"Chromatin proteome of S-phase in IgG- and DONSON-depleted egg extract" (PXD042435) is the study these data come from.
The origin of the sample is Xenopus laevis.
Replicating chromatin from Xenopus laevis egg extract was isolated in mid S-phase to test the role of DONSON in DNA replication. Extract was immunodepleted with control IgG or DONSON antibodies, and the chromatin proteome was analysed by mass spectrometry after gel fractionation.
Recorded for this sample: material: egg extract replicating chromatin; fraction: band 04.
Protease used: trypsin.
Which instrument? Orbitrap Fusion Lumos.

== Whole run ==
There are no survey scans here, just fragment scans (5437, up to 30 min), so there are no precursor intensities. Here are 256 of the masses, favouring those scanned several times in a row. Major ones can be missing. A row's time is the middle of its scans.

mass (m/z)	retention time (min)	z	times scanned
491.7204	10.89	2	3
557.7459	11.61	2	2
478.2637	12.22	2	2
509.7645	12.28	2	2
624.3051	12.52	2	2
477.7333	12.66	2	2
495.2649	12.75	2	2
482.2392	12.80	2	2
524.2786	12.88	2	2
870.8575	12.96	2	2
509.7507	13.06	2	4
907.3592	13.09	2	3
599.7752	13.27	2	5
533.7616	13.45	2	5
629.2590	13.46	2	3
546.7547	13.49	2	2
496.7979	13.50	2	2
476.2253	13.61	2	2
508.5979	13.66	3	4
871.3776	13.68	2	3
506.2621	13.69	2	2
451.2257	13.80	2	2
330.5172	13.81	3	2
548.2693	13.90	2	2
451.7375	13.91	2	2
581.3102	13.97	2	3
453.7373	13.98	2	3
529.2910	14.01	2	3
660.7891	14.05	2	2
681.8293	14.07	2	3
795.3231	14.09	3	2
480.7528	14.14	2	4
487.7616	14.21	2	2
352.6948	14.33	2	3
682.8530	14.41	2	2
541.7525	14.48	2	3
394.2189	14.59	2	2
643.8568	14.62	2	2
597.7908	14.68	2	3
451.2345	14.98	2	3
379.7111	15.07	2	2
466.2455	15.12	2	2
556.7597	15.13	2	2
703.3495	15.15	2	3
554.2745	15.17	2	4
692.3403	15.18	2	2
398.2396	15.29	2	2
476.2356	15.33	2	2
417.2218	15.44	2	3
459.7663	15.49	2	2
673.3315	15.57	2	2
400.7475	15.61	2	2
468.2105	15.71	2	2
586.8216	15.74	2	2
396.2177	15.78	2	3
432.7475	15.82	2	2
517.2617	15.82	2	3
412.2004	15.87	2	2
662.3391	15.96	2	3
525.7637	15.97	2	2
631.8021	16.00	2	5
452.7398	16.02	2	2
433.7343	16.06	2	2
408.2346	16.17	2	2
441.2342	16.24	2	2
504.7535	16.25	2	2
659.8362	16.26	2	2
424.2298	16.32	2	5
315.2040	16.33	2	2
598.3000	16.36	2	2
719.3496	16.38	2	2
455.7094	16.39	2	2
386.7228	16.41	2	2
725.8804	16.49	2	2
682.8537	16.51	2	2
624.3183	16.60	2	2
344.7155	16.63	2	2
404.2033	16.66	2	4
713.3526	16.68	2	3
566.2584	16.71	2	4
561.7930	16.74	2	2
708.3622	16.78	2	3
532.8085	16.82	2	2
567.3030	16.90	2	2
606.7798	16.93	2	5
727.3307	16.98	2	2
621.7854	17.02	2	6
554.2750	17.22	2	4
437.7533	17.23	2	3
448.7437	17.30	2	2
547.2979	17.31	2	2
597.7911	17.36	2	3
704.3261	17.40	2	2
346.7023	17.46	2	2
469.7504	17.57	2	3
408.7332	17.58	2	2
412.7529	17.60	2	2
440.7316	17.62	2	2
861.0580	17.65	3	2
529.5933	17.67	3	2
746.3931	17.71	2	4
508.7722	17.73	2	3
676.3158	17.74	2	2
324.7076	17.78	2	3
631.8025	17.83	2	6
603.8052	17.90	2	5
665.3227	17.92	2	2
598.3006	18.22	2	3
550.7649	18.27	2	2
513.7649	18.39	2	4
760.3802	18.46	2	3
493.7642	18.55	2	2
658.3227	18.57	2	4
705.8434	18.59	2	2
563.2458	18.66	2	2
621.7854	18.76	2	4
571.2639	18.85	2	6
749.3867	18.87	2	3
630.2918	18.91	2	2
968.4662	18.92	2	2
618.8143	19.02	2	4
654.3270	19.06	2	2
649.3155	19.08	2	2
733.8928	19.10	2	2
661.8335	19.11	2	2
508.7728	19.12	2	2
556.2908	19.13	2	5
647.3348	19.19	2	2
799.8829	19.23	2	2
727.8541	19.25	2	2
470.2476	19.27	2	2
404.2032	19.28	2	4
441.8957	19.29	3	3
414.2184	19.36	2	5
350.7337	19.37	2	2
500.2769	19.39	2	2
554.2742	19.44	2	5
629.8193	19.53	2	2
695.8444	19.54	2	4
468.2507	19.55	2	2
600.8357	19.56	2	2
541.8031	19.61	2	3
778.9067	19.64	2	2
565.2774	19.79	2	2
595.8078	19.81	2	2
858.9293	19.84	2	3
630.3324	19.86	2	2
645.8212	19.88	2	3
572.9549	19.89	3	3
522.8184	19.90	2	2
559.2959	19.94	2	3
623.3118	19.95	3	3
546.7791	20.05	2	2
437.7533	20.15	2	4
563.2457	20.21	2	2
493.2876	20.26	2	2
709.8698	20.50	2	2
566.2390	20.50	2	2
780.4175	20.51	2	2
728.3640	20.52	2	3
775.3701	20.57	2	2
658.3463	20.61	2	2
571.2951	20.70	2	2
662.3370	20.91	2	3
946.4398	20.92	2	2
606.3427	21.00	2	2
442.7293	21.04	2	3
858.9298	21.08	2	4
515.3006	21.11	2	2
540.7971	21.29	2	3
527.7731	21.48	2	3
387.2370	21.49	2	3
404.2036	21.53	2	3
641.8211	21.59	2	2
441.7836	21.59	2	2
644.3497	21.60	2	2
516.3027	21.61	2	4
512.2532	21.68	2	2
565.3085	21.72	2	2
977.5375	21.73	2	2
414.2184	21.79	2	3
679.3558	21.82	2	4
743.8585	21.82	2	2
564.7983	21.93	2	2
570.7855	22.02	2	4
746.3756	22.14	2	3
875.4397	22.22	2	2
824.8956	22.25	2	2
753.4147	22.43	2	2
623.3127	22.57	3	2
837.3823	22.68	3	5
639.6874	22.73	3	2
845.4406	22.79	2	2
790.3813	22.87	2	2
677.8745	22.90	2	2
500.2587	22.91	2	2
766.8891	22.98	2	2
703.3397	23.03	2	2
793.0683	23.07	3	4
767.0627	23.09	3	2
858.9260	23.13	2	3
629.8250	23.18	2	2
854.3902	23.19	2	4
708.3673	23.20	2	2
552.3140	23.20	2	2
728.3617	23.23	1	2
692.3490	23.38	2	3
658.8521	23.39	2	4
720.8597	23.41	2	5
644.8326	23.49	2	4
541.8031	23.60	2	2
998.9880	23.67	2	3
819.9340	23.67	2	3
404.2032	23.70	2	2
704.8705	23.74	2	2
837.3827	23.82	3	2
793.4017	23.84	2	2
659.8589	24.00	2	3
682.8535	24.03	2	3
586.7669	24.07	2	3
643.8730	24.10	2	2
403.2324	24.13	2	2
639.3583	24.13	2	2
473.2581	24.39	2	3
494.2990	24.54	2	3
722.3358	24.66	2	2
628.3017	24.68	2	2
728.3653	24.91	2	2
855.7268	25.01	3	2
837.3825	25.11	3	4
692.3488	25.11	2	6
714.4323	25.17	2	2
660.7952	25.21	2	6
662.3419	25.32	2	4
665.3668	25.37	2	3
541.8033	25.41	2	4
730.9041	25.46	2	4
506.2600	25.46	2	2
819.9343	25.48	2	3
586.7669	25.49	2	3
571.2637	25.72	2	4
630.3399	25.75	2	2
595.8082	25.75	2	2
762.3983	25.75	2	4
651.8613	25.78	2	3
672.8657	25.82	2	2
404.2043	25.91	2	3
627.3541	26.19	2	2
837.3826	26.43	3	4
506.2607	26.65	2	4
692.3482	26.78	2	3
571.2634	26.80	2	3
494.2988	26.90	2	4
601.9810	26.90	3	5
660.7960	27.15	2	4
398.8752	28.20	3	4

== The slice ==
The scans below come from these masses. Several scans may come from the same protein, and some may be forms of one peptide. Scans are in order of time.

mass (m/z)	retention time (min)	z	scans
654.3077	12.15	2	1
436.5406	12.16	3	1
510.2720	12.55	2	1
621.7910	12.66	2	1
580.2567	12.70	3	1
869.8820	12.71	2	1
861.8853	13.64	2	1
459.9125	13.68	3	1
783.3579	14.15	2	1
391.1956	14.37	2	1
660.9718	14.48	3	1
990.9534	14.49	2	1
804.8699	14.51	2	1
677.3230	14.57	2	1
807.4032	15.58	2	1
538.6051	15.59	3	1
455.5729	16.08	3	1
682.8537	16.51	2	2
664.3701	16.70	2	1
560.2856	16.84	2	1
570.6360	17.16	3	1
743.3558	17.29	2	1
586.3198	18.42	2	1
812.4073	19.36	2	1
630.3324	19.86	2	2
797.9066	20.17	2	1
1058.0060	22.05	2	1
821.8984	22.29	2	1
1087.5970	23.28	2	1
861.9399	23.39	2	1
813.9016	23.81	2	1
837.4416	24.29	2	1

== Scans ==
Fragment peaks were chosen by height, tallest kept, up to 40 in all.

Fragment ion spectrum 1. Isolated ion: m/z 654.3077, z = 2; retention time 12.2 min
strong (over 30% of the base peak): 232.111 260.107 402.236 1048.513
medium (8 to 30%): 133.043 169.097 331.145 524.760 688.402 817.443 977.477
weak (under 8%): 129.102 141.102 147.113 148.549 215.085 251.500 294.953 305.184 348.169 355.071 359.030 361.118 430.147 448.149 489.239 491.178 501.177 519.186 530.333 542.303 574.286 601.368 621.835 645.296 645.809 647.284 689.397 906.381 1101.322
Best hit: C(+57.02)VAC(+57.02)ESAKPGTK, 99%
From: Nuclear pore complex protein Nup153 (nup153.S, A0A1L8FSD4)
Fragment annotation: y1-H2O (129.102); a1 (133.043); y1 (147.113); a2 (232.111); b2 (260.107); y3 (305.184); b3 (331.145); internal AC(+57.02)E (361.118); y4 (402.236); internal AC(+57.02)ES (448.149); y9++ (489.239); b4 (491.178); y10++ (524.760); y5 (530.333); y11++ (574.286); y6 (601.368); precursor-H2O++ (645.296); y7 (688.402); y8 (817.443); b8 (906.381); y9 (977.477); y10 (1048.513)

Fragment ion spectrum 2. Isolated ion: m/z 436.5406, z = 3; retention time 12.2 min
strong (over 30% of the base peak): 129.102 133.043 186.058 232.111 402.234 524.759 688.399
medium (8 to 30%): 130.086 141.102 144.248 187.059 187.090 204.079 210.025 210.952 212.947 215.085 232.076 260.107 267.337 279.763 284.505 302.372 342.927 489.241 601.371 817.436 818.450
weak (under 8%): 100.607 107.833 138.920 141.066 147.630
Same neutral mass as scan 1, in a different charge state and at about the same time. Recurring here: that scan's b2, y4, y6, y7, y8, y9++ and y10++.
Best hit: C(+57.02)VAC(+57.02)ESAKPGTK, 99%
From: Nuclear pore complex protein Nup153 (nup153.S, A0A1L8FSD4)
Fragment annotation: y1-H2O (129.102); y1-NH3 (130.086); a1 (133.043); internal AC(+57.02)-CO (204.079); internal AC(+57.02) (232.076); a2 (232.111); b2 (260.107); y4 (402.234); y9++ (489.241); y10++ (524.759); y6 (601.371); y7 (688.399); y8 (817.436)

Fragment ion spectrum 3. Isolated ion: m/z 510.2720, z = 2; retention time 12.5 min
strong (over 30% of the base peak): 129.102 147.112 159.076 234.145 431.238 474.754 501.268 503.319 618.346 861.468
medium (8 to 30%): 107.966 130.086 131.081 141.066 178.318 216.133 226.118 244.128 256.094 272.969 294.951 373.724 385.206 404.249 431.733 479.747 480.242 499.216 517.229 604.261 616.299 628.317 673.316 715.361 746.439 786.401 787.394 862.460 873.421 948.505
Best hit: ASDKDVGLSK, 99%
From: Nuclear pore complex protein Nup153 (nup153.S, A0A1L8FSD4)
Fragment annotation: y1-H2O (129.102); y1-NH3 (130.086); a2 (131.081); b2-H2O (141.066); y1 (147.112); b2 (159.076); y2-H2O (216.133); y2 (234.145); internal DK (244.128); b3-H2O (256.094); y7++ (373.724); internal DVGL (385.206); y4 (404.249); y8++ (431.238); y9++ (474.754); b5-H2O (499.216); precursor-H2O++ (501.268); y5 (503.319); b5 (517.229); b6 (616.299); y6 (618.346); b7 (673.316); y7 (746.439); b8 (786.401); y8 (861.468); b9 (873.421); y9 (948.505)

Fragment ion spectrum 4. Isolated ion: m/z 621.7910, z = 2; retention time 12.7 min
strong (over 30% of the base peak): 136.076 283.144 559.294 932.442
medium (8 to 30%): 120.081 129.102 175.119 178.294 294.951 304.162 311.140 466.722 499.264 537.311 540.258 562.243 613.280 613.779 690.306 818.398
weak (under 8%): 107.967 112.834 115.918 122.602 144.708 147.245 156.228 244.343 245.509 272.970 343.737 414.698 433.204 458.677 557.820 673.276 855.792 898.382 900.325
Best hit: YFNKQEEER, 99%
From: Nuclear pore complex protein Nup153 (nup153.S, A0A1L8FSD4)
Fragment annotation: imm. F (120.081); imm. Y (136.076); y1 (175.119); a2 (283.144); y2 (304.162); b2 (311.140); y3 (433.204); y7++ (466.722); y8++ (540.258); y4 (562.243); precursor-NH3++ (613.280); precursor-NH3++ M+1 (613.779); y5-NH3 (673.276); y5 (690.306); y6 (818.398); y7 (932.442)

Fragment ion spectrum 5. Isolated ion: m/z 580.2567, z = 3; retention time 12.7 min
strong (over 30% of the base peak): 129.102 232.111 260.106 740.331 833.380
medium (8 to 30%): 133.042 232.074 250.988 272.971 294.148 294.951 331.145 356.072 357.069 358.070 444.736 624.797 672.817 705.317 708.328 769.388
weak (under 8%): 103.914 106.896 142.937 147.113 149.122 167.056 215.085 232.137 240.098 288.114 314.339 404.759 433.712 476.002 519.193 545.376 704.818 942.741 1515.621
Best hit: C(+57.02)VAC(+57.02)ESAKPGANAEM(+15.99)K, 90%
From: Nuclear pore complex protein Nup153 (nup153.S, A0A1L8FSD4)
Fragment annotation: y1-H2O (129.102); a1 (133.042); y1 (147.113); internal AC(+57.02) (232.074); a2 (232.111); b2 (260.106); y2 (294.148); b3 (331.145); y12++ (624.797); y13-CH4SO++ (672.817); y13++ (704.818); y13++ M+1 (705.317); y14-CH4SO++ (708.328); y14++ (740.331); y8-CH4SO (769.388); y8 (833.380)

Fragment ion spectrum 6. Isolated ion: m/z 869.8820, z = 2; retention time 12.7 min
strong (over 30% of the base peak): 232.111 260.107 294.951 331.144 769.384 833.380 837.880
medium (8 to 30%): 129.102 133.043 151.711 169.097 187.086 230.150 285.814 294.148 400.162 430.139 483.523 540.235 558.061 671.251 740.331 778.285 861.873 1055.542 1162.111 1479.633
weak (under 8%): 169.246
The same neutral mass as scan 5, at another charge and at about the same time. Shared peaks include scan 5's b2, b3, y2, y8 and y14++.
Best hit: C(+57.02)VAC(+57.02)ESAKPGANAEM(+15.99)K, 90%
From: Nuclear pore complex protein Nup153 (nup153.S, A0A1L8FSD4)
Fragment annotation: y1-H2O (129.102); a1 (133.043); y2-CH4SO (230.150); a2 (232.111); b2 (260.107); y2 (294.148); b3 (331.144); y14++ (740.331); y8-CH4SO (769.384); b7 (778.285); y8 (833.380); precursor-CH4SO++ (837.880); y11-CH4SO (1055.542)

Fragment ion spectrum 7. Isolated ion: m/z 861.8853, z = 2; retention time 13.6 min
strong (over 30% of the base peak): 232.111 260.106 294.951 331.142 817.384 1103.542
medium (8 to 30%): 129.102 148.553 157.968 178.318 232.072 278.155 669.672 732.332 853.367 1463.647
Against scan 5, the neutral mass is about 15.99 Da lighter. Shared peaks include that scan's b2 and b3. Moved by the same mass, divided by the ion's charge: that scan's y2 to 278.155, y8 to 817.384, y14++ to 732.332.
Best hit: C(+57.02)VAC(+57.02)ESAKPGANAEMK, 90%
From: Nuclear pore complex protein Nup153 (nup153.S, A0A1L8FSD4)
Fragment annotation: y1-H2O (129.102); internal AC(+57.02) (232.072); a2 (232.111); b2 (260.106); y2 (278.155); b3 (331.142); y14++ (732.332); y8 (817.384); precursor-NH3++ (853.367); y11 (1103.542); y14 (1463.647)

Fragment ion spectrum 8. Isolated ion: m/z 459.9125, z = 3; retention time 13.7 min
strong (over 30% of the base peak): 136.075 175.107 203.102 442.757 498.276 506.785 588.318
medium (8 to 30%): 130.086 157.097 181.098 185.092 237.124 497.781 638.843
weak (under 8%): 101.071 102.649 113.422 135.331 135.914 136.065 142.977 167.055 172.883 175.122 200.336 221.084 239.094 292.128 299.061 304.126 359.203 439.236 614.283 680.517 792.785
Best hit: TTYQGAAAVRPSR, 99%
From: Nuclear pore complex protein Nup153 (nup153.S, A0A1L8FSD4)
Fragment annotation: imm. Q (101.071); imm. Y (136.075); a2 (175.107); y1 (175.122); b2-H2O (185.092); b2 (203.102); internal YQ (292.128); y3 (359.203); y9++ (442.757); y10-H2O++ (497.781); y4-NH3 (498.276); y10++ (506.785); y11++ (588.318); y12++ (638.843)

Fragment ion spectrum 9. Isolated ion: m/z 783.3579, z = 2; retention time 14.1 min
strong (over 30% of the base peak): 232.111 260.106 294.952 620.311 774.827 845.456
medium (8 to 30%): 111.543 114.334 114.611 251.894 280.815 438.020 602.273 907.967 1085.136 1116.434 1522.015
Best hit: C(+57.02)VAC(+57.02)ETPKPGTSMK, 60%
From: Nuclear pore complex protein Nup153 (nup153.S, A0A1L8FSD4), if the peptide is right
Fragment annotation: a2 (232.111); b2 (260.106); y6 (620.311); y8 (845.456)

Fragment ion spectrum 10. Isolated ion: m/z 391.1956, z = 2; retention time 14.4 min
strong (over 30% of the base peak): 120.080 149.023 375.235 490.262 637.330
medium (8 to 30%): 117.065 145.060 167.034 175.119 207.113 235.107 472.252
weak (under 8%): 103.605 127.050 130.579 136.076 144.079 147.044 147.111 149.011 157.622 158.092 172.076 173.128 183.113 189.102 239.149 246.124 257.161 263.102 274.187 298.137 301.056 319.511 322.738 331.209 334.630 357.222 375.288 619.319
Best hit: GSFDTVR, 99%
From: Nuclear pore complex protein Nup153 (nup153.S, A0A1L8FSD4)
Fragment annotation: a2 (117.065); imm. F (120.080); b2-H2O (127.050); b2 (145.060); y1-NH3 (158.092); y1 (175.119); internal SF-CO (207.113); internal SF (235.107); y2-NH3 (257.161); internal FD (263.102); y2 (274.187); y3-H2O (357.222); y3 (375.235); y4-H2O (472.252); y4 (490.262); y5-H2O (619.319); y5 (637.330)

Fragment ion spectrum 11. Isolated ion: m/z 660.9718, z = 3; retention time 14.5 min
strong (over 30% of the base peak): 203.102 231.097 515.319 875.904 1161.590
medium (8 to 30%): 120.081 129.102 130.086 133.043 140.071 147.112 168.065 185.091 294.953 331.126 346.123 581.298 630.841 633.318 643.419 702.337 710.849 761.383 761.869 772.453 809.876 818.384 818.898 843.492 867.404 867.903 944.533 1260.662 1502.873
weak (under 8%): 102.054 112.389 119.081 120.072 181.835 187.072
Best hit: TEDNTC(+57.02)VGC(+57.02)TAEKPGTIK, 99%
From: Nuclear pore complex protein Nup153 (nup153.S, A0A1L8FSD4)
Fragment annotation: imm. E (102.054); y1-H2O (129.102); y1-NH3 (130.086); imm. C(cam) (133.043); y1 (147.112); a2 (203.102); b2 (231.097); internal DNT (331.126); b3 (346.123); y5 (515.319); y11++ (581.298); y12++ (630.841); y6 (643.419); y13-NH3++ (702.337); y13++ (710.849); y14++ (761.383); y7 (772.453); y15-NH3++ (809.876); y15++ (818.384); y8 (843.492); y16-NH3++ (867.404); y16-NH3++ M+1 (867.903); y16++ (875.904); y9 (944.533); y11 (1161.590); y12 (1260.662)

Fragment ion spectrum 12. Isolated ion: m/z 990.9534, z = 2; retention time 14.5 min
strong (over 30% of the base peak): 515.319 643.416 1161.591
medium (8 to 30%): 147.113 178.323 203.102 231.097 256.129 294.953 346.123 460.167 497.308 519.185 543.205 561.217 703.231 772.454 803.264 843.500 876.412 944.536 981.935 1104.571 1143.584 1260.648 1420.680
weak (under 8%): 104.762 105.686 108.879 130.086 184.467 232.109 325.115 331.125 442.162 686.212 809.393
Same neutral mass as scan 11, in a different charge state and at about the same time. Shared peaks include that scan's y1, y5, y6, y7, y8, y9, y11 and y12.
Best hit: TEDNTC(+57.02)VGC(+57.02)TAEKPGTIK, 99%
From: Nuclear pore complex protein Nup153 (nup153.S, A0A1L8FSD4)
Fragment annotation: y1-NH3 (130.086); y1 (147.113); a2 (203.102); b2 (231.097); internal PGT (256.129); internal DNT (331.125); b3 (346.123); b4-H2O (442.162); b4 (460.167); y5-H2O (497.308); y5 (515.319); b5-H2O (543.205); b5 (561.217); y6 (643.416); b6-H2O (703.231); y7 (772.454); y15-H2O++ (809.393); y8 (843.500); y9 (944.536); precursor-H2O++ (981.935); y10 (1104.571); y11-H2O (1143.584); y11 (1161.591); y12 (1260.648); y13 (1420.680)

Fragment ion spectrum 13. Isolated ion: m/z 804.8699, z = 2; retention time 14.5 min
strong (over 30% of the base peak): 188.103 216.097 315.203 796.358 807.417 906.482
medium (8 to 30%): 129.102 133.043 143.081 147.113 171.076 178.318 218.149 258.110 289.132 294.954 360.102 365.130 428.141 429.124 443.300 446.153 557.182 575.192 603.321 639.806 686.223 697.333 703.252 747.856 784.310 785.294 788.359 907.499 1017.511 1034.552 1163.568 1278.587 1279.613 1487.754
Best hit: NTDDEQVGFC(+57.02)KPAK, 99%
From: Nuclear pore complex protein Nup153 (nup153.S, A0A1L8FSD4)
Fragment annotation: y1-H2O (129.102); imm. C(cam) (133.043); y1 (147.113); a2 (188.103); b2 (216.097); y2 (218.149); internal EQ (258.110); internal C(+57.02)K (289.132); y3 (315.203); internal DDE (360.102); internal GFC(+57.02) (365.130); b4-H2O (428.141); b4-NH3 (429.124); y4 (443.300); b4 (446.153); b5-H2O (557.182); b5 (575.192); y5 (603.321); y11++ (639.806); b6-NH3 (686.223); y12++ (697.333); b6 (703.252); y13++ (747.856); b7-H2O (784.310); b7-NH3 (785.294); precursor-NH3++ (796.358); y7 (807.417); y8 (906.482); y9-NH3 (1017.511); y9 (1034.552); y10 (1163.568)

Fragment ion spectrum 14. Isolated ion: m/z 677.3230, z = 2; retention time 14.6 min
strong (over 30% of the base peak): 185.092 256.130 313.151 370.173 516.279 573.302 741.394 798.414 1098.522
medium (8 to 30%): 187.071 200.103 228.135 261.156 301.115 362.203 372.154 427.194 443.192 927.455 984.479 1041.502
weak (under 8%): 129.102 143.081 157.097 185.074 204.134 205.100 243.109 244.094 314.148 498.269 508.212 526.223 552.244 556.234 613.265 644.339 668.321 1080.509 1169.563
Best hit: (+42.01)-AAAGGGEGPAGPGTGGK, 99%
From: Nuclear pore complex protein Nup153 (nup153.S, A0A1L8FSD4)
Fragment annotation: y1-H2O (129.102); internal AA (143.081); a2 (157.097); b2 (185.092); internal GE (187.071); internal AAG (200.103); y2 (204.134); a3 (228.135); internal AGGG (243.109); internal GGE (244.094); b3 (256.130); y3 (261.156); internal GGGE (301.115); b4 (313.151); y4 (362.203); b5 (370.173); b6 (427.194); y6-H2O (498.269); y6 (516.279); b7 (556.234); y7 (573.302); b8 (613.265); y8 (644.339); precursor-H2O++ (668.321); y9 (741.394); y10 (798.414); y11 (927.455); y12 (984.479); y13 (1041.502); y14-H2O (1080.509); y14 (1098.522); y15 (1169.563)

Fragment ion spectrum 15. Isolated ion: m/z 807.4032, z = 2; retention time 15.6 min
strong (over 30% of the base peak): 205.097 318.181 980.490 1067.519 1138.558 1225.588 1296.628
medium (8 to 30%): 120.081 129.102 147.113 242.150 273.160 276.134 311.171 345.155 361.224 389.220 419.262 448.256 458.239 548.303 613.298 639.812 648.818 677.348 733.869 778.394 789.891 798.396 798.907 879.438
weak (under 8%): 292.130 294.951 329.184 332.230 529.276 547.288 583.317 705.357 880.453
Best hit: FGLASASTTTEESGKK, 99%
From: Nuclear pore complex protein Nup153 (nup153.S, A0A1L8FSD4)
Fragment annotation: imm. F (120.081); y1-H2O (129.102); y1 (147.113); b2 (205.097); internal GLA (242.150); b3 (318.181); internal GLAS (329.184); y3 (332.230); a4 (361.224); b4 (389.220); y4 (419.262); b5-H2O (458.239); b6-H2O (529.276); b6 (547.288); y5 (548.303); y12++ (613.298); y13-H2O++ (639.812); y13++ (648.818); y6 (677.348); y14++ (705.357); y15++ (733.869); y7 (778.394); precursor-H2O++ (798.396); y8 (879.438); y9 (980.490); y10 (1067.519); y11 (1138.558); y12 (1225.588); y13 (1296.628)

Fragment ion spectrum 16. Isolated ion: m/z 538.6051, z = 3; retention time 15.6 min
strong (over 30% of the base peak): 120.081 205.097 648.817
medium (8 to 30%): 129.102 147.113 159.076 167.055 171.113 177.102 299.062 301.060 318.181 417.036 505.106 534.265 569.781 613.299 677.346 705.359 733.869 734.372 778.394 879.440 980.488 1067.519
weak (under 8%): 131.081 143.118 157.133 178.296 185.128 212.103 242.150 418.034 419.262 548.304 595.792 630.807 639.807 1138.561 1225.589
Same neutral mass as scan 15, at another charge and at about the same time. Recurring here: scan 15's y9, y10, y11, y12, y12++, y13++, y14++ and y15++.
Best hit: FGLASASTTTEESGKK, 99%
From: Nuclear pore complex protein Nup153 (nup153.S, A0A1L8FSD4)
Fragment annotation: imm. F (120.081); y1-H2O (129.102); internal AS-CO (131.081); internal GL-CO (143.118); y1 (147.113); internal LA-CO (157.133); internal AS (159.076); internal GL (171.113); a2 (177.102); internal LA (185.128); b2 (205.097); internal GLA (242.150); b3 (318.181); y4 (419.262); y10++ (534.265); y5 (548.304); y11++ (569.781); y12++ (613.299); y13-H2O++ (639.807); y13++ (648.817); y6 (677.346); y14++ (705.359); y15++ (733.869); y15++ M+1 (734.372); y7 (778.394); y8 (879.440); y9 (980.488); y10 (1067.519); y11 (1138.561); y12 (1225.589)

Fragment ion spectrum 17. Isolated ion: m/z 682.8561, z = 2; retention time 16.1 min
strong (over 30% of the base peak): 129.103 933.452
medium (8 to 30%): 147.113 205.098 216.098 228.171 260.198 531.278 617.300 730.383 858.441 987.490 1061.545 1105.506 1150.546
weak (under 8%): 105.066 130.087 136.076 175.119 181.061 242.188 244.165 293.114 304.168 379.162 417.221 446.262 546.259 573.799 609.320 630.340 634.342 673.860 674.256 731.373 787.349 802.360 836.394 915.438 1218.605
Best hit: FGVKPSDSTGELK, 99%
From: Nuclear pore complex protein Nup153 (nup153.S, A0A1L8FSD4)
Fragment annotation: y1-H2O (129.103); y1-NH3 (130.087); y1 (147.113); b2 (205.098); internal VK (228.171); y2-H2O (242.188); y2 (260.198); b3 (304.168); y4 (446.262); y10++ (531.278); y12++ (609.320); y6 (634.342); precursor-H2O++ (673.860); b7 (731.373); y8 (836.394); y9-H2O (915.438); y9 (933.452); y10 (1061.545); b11 (1105.506); b12 (1218.605)

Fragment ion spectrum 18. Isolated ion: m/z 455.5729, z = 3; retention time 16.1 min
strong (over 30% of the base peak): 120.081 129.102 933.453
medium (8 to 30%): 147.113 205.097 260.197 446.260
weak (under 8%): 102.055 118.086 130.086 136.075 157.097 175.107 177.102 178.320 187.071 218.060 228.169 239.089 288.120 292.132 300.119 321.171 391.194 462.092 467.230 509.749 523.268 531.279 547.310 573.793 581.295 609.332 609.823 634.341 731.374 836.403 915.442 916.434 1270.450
The same neutral mass as scan 17, in a different charge state and at about the same time. Shared peaks include that scan's b7, y1, y2, y4, y6, y8, y9 and y10++.
Best hit: FGVKPSDSTGELK, 99%
From: Nuclear pore complex protein Nup153 (nup153.S, A0A1L8FSD4)
Fragment annotation: imm. E (102.055); imm. F (120.081); y1-H2O (129.102); y1-NH3 (130.086); y1 (147.113); internal GV (157.097); a2 (177.102); internal GE (187.071); b2 (205.097); internal VK (228.169); y2 (260.197); internal TGE (288.120); internal PSD (300.119); y4 (446.260); y9++ (467.230); y10++ (531.279); y5 (547.310); y6 (634.341); b7 (731.374); y8 (836.403); y9-H2O (915.442); y9-NH3 (916.434); y9 (933.453)

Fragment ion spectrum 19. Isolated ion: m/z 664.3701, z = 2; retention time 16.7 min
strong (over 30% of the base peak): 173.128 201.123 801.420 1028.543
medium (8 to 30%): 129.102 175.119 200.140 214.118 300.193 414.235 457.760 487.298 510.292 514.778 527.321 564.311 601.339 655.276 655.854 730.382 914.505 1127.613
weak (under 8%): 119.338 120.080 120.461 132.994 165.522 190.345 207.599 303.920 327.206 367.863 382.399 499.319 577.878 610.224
Best hit: SLVNIAENPSKR, 99%
From: Nuclear pore complex protein Nup153 (nup153.S, A0A1L8FSD4)
Fragment annotation: a2 (173.128); y1 (175.119); b2 (201.123); internal VN (214.118); b3 (300.193); b4 (414.235); y8++ (457.760); y4 (487.298); b5-NH3 (510.292); y9++ (514.778); b5 (527.321); y10++ (564.311); y5 (601.339); precursor-NH3++ (655.854); y6 (730.382); y7 (801.420); y8 (914.505); y9 (1028.543); y10 (1127.613)

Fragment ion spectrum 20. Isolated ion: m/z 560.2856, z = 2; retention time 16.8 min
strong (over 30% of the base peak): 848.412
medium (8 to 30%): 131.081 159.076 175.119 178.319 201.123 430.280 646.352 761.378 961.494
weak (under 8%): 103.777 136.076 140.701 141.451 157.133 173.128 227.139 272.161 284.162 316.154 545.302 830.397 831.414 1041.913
Best hit: SAISDTDALAR, 99%
From: Nuclear pore complex protein Nup153 (nup153.S, A0A1L8FSD4)
Fragment annotation: a2 (131.081); b2 (159.076); internal IS-CO (173.128); y1 (175.119); internal IS (201.123); b3 (272.161); y4 (430.280); y5 (545.302); y6 (646.352); y7 (761.378); y8-H2O (830.397); y8 (848.412); y9 (961.494)

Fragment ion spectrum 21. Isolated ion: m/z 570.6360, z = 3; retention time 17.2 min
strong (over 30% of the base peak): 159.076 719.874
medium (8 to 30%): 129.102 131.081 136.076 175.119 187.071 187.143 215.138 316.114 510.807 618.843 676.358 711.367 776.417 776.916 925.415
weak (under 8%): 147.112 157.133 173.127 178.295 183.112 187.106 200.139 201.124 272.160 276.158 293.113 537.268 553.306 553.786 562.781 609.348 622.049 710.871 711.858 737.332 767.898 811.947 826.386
Against scan 20, this peptide measures about 590.33 Da heavier. The peaks in common include scan 20's b2, b3 and y1.
Best hit: SAISDTDALARPSLHR, 99%
From: Nuclear pore complex protein Nup153 (nup153.S, A0A1L8FSD4)
Fragment annotation: a2 (131.081); b2 (159.076); internal IS-CO (173.127); y1 (175.119); internal IS-H2O (183.112); internal DA (187.071); internal IS (201.124); b3 (272.160); y9++ (510.807); y5 (609.348); y11++ (618.843); y12++ (676.358); y13-H2O++ (710.871); y13-NH3++ (711.367); y13++ (719.874); y14-NH3++ (767.898); y14++ (776.417); y14++ M+1 (776.916)

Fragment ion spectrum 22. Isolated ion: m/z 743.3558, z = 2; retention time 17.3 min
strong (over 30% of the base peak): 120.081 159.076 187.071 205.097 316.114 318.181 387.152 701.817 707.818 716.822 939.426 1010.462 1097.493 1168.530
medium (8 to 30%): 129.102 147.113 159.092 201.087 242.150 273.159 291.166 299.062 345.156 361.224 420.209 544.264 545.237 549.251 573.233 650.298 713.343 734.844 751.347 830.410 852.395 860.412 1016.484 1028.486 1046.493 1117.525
Against scan 15, this peptide measures about 128.09 Da lighter. Shared peaks include that scan's b2, b3 and y1. Moved by the same mass: that scan's y4 to 291.166 (y3 here), y5 to 420.209 (y4 here), y6 to 549.251 (y5 here), y7 to 650.298 (y6 here), y8 to 751.347 (y7 here).
Best hit: FGLASASTTTEESGK, 99%
From: Nuclear pore complex protein Nup153 (nup153.S, A0A1L8FSD4)
Fragment annotation: imm. F (120.081); y1-H2O (129.102); y1 (147.113); internal AS (159.076); b2 (205.097); internal GLA (242.150); y3-H2O (273.159); y3 (291.166); b3 (318.181); y4 (420.209); y5 (549.251); y6 (650.298); precursor-NH3++ (734.844); y7 (751.347); y8 (852.395); y9 (939.426); y10 (1010.462); y11 (1097.493); y12 (1168.530)

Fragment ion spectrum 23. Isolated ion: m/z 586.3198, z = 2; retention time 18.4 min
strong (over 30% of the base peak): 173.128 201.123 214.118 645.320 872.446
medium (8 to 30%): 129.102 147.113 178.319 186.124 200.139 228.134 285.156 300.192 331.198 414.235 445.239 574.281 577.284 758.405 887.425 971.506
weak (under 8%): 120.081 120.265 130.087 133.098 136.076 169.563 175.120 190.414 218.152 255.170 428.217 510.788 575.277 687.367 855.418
Compared with scan 19, the neutral mass is about 156.10 Da lighter. Shared peaks include scan 19's b2, b3 and b4. Shifted by that mass: that scan's y4 to 331.198 (y3 here), y5 to 445.239 (y4 here), y6 to 574.281 (y5 here), y7 to 645.320 (y6 here), y8 to 758.405 (y7 here).
Best hit: SLVNIAENPSK, 99%
From: Nuclear pore complex protein Nup153 (nup153.S, A0A1L8FSD4)
Fragment annotation: y1-H2O (129.102); y1-NH3 (130.087); y1 (147.113); a2 (173.128); internal VN-CO (186.124); internal NI-CO (200.139); b2 (201.123); internal VN (214.118); internal NI (228.134); b3 (300.192); y3 (331.198); b4 (414.235); y4-NH3 (428.217); y4 (445.239); y5 (574.281); y6 (645.320); y7 (758.405); y8-NH3 (855.418); y8 (872.446)

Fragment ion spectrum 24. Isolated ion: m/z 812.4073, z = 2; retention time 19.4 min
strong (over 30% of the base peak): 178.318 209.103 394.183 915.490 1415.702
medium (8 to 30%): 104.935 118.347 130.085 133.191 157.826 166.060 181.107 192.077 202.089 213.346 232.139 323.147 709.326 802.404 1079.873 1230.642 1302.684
Best hit: AHNASEVIVNDIEGR, 90%
From: Nuclear pore complex protein Nup153 (nup153.S, A0A1L8FSD4)
Fragment annotation: a2 (181.107); b2 (209.103); y2 (232.139); b3 (323.147); b4 (394.183); b7 (709.326); y7 (802.404); y8 (915.490); y11 (1230.642); y13 (1415.702)

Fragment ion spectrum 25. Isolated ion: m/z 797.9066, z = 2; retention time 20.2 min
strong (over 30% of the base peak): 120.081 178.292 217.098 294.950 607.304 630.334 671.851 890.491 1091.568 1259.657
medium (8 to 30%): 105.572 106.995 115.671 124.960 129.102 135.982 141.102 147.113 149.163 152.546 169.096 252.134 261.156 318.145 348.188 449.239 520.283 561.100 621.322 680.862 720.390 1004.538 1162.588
Best hit: FSTPASNGLISATSGGK, 99%
From: Nuclear pore complex protein Nup153 (nup153.S, A0A1L8FSD4)
Fragment annotation: imm. F (120.081); y1-H2O (129.102); internal PA-CO (141.102); y1 (147.113); internal PA (169.096); b2-H2O (217.098); y3 (261.156); b3-H2O (318.145); y4 (348.188); y5 (449.239); y7 (607.304); y14-H2O++ (621.322); y14++ (630.334); y15-H2O++ (671.851); y15++ (680.862); y8 (720.390); y10 (890.491); y11 (1004.538); y12 (1091.568); y14 (1259.657)

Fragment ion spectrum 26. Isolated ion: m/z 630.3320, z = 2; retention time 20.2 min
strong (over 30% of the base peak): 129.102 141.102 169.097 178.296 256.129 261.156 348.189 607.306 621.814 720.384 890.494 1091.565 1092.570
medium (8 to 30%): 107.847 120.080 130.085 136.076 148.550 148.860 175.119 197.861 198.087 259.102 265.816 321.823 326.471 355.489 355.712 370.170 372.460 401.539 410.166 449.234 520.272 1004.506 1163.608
Relative to scan 25, this peptide measures about 335.15 Da lighter. Recurring here: that scan's y3, y4, y5, y7, y8, y10 and y12.
Best hit: PASNGLISATSGGK, 99%
From: Nuclear pore complex protein Nup153 (nup153.S, A0A1L8FSD4)
Fragment annotation: y1-H2O (129.102); y1-NH3 (130.085); a2 (141.102); b2 (169.097); b3 (256.129); internal SNG (259.102); y3 (261.156); y4 (348.189); b4 (370.170); b5-NH3 (410.166); y5 (449.234); y6 (520.272); y7 (607.306); precursor-NH3++ (621.814); y8 (720.384); y10 (890.494); y12 (1091.565); y12 M+1 (1092.570)

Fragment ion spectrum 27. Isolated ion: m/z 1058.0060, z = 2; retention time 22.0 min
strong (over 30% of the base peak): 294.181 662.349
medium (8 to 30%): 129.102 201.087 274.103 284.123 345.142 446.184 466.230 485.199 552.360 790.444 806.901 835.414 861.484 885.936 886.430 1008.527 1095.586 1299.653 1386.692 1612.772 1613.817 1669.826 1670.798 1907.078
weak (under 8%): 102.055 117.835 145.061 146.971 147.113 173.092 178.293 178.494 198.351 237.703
Best hit: SGEATGPESGFSFAKPVGDFK, 99%
From: Nuclear pore complex protein Nup153 (nup153.S, A0A1L8FSD4)
Fragment annotation: imm. E (102.055); y1-H2O (129.102); b2 (145.061); y1 (147.113); internal AT (173.092); internal EA (201.087); b3 (274.103); internal GPE (284.123); y2 (294.181); b4 (345.142); b5 (446.184); y4 (466.230); b6-H2O (485.199); y6 (662.349); y7 (790.444); y15++ (806.901); y16++ (835.414); y8 (861.484); y17++ (885.936); y17++ M+1 (886.430); y10 (1095.586); y12 (1299.653); y13 (1386.692); y15 (1612.772); y16 (1669.826)

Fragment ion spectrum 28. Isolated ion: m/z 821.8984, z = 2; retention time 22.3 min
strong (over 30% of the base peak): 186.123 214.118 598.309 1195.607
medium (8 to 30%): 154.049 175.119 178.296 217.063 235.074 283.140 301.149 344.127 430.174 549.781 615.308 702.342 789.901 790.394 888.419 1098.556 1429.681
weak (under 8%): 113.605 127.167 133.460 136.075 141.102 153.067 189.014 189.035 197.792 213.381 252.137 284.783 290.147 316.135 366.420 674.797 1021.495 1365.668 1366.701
Best hit: NVSM(+15.99)PPLWSPEVDR, 99%
From: Nuclear pore complex protein Nup153 (nup153.S, A0A1L8FSD4)
Fragment annotation: y1 (175.119); a2 (186.123); b2 (214.118); internal SM(+15.99)-H2O (217.063); internal SM(+15.99) (235.074); b3-H2O (283.140); y2 (290.147); b3 (301.149); b4-H2O (430.174); y9++ (549.781); y10++ (598.309); y5 (615.308); y6 (702.342); precursor-CH4SO++ (789.901); y7 (888.419); y9 (1098.556); y10 (1195.607); y12 (1429.681)

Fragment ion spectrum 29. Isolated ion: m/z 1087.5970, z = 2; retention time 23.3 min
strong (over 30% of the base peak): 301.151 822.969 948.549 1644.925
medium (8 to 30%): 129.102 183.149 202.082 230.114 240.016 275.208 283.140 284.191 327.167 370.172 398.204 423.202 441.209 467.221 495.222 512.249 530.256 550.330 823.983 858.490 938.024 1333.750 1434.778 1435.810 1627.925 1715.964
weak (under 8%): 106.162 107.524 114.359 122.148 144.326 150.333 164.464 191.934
Best hit: NSVSAAPLTSGQIGLLDQFKK, 90%
From: Nuclear pore complex protein Nup153 (nup153.S, A0A1L8FSD4)
Fragment annotation: y1-H2O (129.102); b2 (202.082); internal SAA (230.114); y2 (275.208); b3-H2O (283.140); b3 (301.151); internal SAAP (327.167); b4-H2O (370.172); b5-H2O (441.209); b6-H2O (512.249); b6 (530.256); y4 (550.330); y15++ (822.969); y16++ (858.490); y8 (948.549); y12 (1333.750); y13 (1434.778); y15 (1644.925); y16 (1715.964)

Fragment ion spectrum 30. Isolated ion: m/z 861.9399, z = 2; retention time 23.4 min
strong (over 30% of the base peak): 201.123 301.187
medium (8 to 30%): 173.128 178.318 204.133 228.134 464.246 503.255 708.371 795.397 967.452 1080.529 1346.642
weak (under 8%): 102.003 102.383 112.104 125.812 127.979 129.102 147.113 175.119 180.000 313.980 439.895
Best hit: SILNSQLGDSPFYPGK, 99%
From: Nuclear pore complex protein Nup153 (nup153.S, A0A1L8FSD4)
Fragment annotation: y1-H2O (129.102); y1 (147.113); a2 (173.128); b2 (201.123); y2 (204.133); internal LN (228.134); y3 (301.187); y4 (464.246); y6 (708.371); y7 (795.397); y9 (967.452); y10 (1080.529)

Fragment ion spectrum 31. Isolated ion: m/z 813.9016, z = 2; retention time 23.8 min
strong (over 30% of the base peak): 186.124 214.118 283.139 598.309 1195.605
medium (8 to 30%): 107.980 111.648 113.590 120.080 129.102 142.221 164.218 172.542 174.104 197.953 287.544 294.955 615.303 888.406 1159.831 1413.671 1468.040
Compared with scan 28, the neutral mass is about 15.99 Da lighter. Shared peaks include scan 28's b2, y5, y7, y10 and y10++. Shifted by that mass: scan 28's y12 to 1413.671.
Best hit: NVSMPPLWSPEVDR, 90%
From: Nuclear pore complex protein Nup153 (nup153.S, A0A1L8FSD4)
Fragment annotation: a2 (186.124); b2 (214.118); b3-H2O (283.139); y10++ (598.309); y5 (615.303); y7 (888.406); y10 (1195.605); y12 (1413.671)

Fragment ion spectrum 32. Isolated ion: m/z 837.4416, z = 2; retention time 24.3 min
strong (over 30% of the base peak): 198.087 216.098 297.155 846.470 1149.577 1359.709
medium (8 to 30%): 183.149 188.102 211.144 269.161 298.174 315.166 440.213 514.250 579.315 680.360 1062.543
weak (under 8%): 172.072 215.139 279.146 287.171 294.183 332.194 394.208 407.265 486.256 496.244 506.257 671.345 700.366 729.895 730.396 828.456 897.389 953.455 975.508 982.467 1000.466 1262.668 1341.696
Best hit: NTVPLSSEPGLGDLFK, 99%
From: Nuclear pore complex protein Nup153 (nup153.S, A0A1L8FSD4)
Fragment annotation: internal PL-CO (183.149); a2 (188.102); b2-H2O (198.087); internal PL (211.144); b2 (216.098); a3 (287.171); y2 (294.183); b3-H2O (297.155); internal TVP (298.174); b3 (315.166); b4-H2O (394.208); y3 (407.265); internal PGLGD (440.213); internal PLSSE (514.250); y5 (579.315); y13++ (680.360); y14++ (729.895); y14++ M+1 (730.396); y8-H2O (828.456); y8 (846.470); y9 (975.508); y10 (1062.543); y11 (1149.577); y12 (1262.668); y13-H2O (1341.696); y13 (1359.709)
Another precursor seems to contribute: EIETYHNLLEGGQEDFESSGAGK [z=3] - y4 (332.194); y6 (506.257); y9 (897.389); b8 (1000.466)

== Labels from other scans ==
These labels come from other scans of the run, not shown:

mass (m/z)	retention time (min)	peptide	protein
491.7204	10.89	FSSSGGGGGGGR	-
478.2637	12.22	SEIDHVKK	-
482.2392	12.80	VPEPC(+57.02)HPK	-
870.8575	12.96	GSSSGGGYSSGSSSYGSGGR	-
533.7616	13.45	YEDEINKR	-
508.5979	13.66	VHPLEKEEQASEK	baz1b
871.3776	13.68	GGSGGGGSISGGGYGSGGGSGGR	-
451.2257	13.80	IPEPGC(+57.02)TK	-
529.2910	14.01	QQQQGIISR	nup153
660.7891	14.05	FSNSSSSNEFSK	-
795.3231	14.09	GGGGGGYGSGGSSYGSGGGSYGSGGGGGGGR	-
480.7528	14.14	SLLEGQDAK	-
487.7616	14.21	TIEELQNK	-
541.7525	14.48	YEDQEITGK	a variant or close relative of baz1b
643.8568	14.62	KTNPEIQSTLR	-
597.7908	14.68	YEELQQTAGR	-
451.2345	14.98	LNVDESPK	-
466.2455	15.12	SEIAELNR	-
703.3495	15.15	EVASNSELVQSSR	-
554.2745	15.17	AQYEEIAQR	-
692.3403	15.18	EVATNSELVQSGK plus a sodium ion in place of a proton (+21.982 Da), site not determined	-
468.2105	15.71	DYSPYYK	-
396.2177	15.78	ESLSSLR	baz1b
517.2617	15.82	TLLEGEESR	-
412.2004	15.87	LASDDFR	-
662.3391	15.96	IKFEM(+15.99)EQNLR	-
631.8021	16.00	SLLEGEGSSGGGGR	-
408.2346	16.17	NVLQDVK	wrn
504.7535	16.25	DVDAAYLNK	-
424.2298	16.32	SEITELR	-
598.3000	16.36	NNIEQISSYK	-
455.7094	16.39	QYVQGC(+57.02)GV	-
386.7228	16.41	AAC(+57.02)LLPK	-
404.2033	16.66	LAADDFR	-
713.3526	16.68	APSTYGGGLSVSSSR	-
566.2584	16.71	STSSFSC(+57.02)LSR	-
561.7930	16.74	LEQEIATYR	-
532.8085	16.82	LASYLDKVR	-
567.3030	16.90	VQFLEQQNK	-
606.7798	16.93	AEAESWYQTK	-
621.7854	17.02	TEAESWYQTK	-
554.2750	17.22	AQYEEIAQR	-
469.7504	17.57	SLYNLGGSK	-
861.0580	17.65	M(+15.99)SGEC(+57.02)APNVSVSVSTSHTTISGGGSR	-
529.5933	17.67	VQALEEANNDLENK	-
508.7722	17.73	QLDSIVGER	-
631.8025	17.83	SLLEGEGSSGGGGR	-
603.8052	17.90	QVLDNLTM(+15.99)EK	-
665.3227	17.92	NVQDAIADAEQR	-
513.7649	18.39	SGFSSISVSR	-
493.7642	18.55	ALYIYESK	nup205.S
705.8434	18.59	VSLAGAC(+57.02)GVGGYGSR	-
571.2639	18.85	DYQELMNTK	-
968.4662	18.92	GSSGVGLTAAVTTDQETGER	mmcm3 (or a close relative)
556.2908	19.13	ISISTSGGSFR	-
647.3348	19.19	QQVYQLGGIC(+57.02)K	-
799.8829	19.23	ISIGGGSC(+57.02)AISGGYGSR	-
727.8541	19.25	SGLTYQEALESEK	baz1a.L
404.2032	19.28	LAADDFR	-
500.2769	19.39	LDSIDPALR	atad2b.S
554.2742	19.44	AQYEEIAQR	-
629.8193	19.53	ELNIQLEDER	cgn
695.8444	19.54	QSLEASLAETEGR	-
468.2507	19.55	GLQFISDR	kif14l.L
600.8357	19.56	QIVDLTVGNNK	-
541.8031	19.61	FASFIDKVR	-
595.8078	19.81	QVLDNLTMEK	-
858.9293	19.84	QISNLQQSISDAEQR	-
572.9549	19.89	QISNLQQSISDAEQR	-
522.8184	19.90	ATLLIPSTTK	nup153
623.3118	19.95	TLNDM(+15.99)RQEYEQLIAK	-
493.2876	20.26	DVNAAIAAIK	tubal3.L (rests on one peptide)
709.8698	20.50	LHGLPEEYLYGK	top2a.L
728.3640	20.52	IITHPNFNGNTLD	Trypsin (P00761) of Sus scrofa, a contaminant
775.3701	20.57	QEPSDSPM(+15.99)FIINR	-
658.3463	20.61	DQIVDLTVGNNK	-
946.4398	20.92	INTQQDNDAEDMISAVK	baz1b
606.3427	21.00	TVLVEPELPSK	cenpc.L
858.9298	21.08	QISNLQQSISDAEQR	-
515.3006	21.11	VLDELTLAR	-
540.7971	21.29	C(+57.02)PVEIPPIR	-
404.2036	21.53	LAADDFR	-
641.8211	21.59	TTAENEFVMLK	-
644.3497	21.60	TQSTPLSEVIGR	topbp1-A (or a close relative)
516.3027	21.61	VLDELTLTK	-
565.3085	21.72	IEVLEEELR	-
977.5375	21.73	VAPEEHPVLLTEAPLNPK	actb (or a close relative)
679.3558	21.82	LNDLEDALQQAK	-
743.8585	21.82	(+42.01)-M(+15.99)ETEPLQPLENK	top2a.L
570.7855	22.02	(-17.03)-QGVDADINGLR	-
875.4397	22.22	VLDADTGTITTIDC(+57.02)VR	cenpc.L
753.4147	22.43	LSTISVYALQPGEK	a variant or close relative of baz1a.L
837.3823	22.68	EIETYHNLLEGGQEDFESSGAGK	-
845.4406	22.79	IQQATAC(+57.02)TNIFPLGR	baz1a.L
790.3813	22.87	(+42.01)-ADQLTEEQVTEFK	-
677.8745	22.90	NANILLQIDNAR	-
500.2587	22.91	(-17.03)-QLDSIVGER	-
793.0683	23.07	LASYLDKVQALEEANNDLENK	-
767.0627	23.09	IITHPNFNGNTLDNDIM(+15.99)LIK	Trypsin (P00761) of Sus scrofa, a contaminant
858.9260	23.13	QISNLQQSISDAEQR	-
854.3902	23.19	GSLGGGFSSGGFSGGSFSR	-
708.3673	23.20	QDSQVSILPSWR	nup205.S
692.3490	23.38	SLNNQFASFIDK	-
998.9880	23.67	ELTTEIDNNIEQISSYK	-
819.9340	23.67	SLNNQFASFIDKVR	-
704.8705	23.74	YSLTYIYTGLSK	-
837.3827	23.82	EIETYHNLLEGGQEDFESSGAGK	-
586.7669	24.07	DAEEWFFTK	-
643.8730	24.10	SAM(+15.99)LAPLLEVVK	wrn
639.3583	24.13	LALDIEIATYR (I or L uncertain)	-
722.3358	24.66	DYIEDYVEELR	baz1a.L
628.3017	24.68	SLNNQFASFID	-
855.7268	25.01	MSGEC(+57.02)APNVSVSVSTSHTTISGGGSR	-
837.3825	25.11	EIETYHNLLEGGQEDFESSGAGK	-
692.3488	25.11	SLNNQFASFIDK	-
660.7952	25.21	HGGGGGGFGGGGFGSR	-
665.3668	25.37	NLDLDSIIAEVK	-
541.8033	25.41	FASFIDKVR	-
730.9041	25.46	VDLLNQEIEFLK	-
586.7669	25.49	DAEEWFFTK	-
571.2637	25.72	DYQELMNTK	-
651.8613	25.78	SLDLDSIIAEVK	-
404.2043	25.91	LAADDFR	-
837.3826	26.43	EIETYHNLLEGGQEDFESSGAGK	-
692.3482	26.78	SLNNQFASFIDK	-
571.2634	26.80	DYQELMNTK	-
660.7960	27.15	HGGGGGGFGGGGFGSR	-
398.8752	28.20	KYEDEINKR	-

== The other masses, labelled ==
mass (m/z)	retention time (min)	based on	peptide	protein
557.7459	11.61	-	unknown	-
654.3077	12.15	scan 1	C(+57.02)VAC(+57.02)ESAKPGTK	nup153.S
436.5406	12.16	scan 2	C(+57.02)VAC(+57.02)ESAKPGTK	nup153.S
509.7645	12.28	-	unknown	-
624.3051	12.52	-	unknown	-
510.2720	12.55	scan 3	ASDKDVGLSK	nup153.S
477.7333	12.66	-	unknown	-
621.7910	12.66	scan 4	YFNKQEEER	nup153.S
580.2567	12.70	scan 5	C(+57.02)VAC(+57.02)ESAKPGANAEM(+15.99)K	nup153.S
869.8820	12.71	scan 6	C(+57.02)VAC(+57.02)ESAKPGANAEM(+15.99)K	nup153.S
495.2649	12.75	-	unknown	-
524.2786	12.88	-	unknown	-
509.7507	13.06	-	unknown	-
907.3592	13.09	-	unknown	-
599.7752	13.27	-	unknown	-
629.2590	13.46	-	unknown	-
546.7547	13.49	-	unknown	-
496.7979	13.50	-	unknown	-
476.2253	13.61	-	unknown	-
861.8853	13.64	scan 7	C(+57.02)VAC(+57.02)ESAKPGANAEMK	nup153.S
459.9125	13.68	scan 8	TTYQGAAAVRPSR	nup153.S
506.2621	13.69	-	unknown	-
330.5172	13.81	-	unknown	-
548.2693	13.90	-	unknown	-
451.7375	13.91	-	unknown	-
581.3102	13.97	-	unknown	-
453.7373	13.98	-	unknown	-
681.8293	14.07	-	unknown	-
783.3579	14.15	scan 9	C(+57.02)VAC(+57.02)ETPKPGTSMK (uncertain)	nup153.S, if the peptide is right
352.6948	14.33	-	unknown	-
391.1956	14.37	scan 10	GSFDTVR	nup153.S
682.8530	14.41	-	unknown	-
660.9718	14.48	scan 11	TEDNTC(+57.02)VGC(+57.02)TAEKPGTIK	nup153.S
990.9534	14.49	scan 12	TEDNTC(+57.02)VGC(+57.02)TAEKPGTIK	nup153.S
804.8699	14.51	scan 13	NTDDEQVGFC(+57.02)KPAK	nup153.S
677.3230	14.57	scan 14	(+42.01)-AAAGGGEGPAGPGTGGK	nup153.S
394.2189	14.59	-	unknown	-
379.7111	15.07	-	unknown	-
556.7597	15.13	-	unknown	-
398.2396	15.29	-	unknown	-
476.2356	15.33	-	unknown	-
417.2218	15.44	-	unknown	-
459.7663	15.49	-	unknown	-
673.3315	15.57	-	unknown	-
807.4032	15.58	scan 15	FGLASASTTTEESGKK	nup153.S
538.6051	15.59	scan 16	FGLASASTTTEESGKK	nup153.S
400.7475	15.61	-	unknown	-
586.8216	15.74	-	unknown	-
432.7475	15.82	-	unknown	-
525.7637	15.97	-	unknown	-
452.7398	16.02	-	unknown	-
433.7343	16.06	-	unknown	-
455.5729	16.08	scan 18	FGVKPSDSTGELK	nup153.S
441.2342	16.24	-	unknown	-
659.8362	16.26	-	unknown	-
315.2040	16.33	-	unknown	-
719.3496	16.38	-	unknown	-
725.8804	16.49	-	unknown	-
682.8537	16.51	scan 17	FGVKPSDSTGELK	nup153.S
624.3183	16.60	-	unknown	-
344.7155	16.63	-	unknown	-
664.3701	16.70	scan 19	SLVNIAENPSKR	nup153.S
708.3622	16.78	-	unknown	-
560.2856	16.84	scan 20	SAISDTDALAR	nup153.S
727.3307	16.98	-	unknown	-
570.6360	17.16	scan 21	SAISDTDALARPSLHR	nup153.S
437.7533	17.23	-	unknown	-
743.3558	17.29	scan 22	FGLASASTTTEESGK	nup153.S
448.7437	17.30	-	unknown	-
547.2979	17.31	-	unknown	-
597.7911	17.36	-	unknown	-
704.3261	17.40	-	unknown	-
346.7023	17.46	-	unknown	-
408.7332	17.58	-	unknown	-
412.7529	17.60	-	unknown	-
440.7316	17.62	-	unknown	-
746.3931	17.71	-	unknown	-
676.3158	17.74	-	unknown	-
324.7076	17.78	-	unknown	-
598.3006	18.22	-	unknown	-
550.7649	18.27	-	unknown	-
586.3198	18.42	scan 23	SLVNIAENPSK	nup153.S
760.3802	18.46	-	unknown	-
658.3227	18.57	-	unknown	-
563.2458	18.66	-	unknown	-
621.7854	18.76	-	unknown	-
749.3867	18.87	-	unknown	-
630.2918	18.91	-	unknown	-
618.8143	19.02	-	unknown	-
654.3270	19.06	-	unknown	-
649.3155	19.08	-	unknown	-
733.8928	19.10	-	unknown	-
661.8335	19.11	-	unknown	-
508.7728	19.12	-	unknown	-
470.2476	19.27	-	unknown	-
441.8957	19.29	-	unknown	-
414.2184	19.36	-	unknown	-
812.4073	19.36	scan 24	AHNASEVIVNDIEGR	nup153.S
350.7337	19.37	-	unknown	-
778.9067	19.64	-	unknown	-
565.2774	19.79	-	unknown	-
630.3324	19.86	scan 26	PASNGLISATSGGK	nup153.S
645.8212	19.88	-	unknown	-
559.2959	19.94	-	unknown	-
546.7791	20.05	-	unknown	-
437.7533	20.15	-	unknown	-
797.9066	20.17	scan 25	FSTPASNGLISATSGGK	nup153.S
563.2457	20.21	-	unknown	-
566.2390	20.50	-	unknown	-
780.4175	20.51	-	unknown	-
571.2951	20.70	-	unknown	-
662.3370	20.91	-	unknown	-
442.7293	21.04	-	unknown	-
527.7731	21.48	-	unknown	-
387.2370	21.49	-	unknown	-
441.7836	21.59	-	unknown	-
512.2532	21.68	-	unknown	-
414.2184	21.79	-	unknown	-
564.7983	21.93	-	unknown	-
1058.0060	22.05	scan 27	SGEATGPESGFSFAKPVGDFK	nup153.S
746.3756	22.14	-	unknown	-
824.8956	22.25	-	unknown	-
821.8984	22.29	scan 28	NVSM(+15.99)PPLWSPEVDR	nup153.S
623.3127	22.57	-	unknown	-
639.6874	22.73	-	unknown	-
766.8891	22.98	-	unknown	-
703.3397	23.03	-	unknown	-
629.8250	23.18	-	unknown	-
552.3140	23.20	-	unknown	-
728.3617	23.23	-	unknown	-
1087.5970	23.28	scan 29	NSVSAAPLTSGQIGLLDQFKK	nup153.S
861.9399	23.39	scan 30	SILNSQLGDSPFYPGK	nup153.S
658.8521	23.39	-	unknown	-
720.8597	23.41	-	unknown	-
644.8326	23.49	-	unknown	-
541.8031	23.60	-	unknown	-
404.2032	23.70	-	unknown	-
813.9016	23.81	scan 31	NVSMPPLWSPEVDR	nup153.S
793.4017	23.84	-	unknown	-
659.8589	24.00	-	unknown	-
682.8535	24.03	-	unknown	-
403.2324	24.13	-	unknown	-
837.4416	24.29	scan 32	NTVPLSSEPGLGDLFK	nup153.S
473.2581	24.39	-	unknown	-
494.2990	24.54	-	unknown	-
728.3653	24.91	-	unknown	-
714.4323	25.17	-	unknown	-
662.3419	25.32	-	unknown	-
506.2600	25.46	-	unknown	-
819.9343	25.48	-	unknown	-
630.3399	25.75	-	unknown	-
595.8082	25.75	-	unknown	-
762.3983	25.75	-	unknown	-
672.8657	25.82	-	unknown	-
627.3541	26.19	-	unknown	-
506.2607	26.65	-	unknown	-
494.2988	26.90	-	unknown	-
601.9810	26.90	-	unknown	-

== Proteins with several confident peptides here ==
- Scans 1, 2, 3, 4, 5, 6, 7, 8, 10, 11, 12, 13, 14, 15, 16, 17, 18, 19, 20, 21, 22, 23, 24, 25, 26, 27, 28, 29, 30, 31 and 32: 24 peptides of Nuclear pore complex protein Nup153 (nup153.S, A0A1L8FSD4). These scans cover residues 2-18, 62-70, 73-87, 127-142, 199-222, 255-283, 347-358, 434-450, 583-596, 696-711, 795-812, 852-895, 916-927 and 949-998 of its 1585 residues. Scan 9 may belong here too.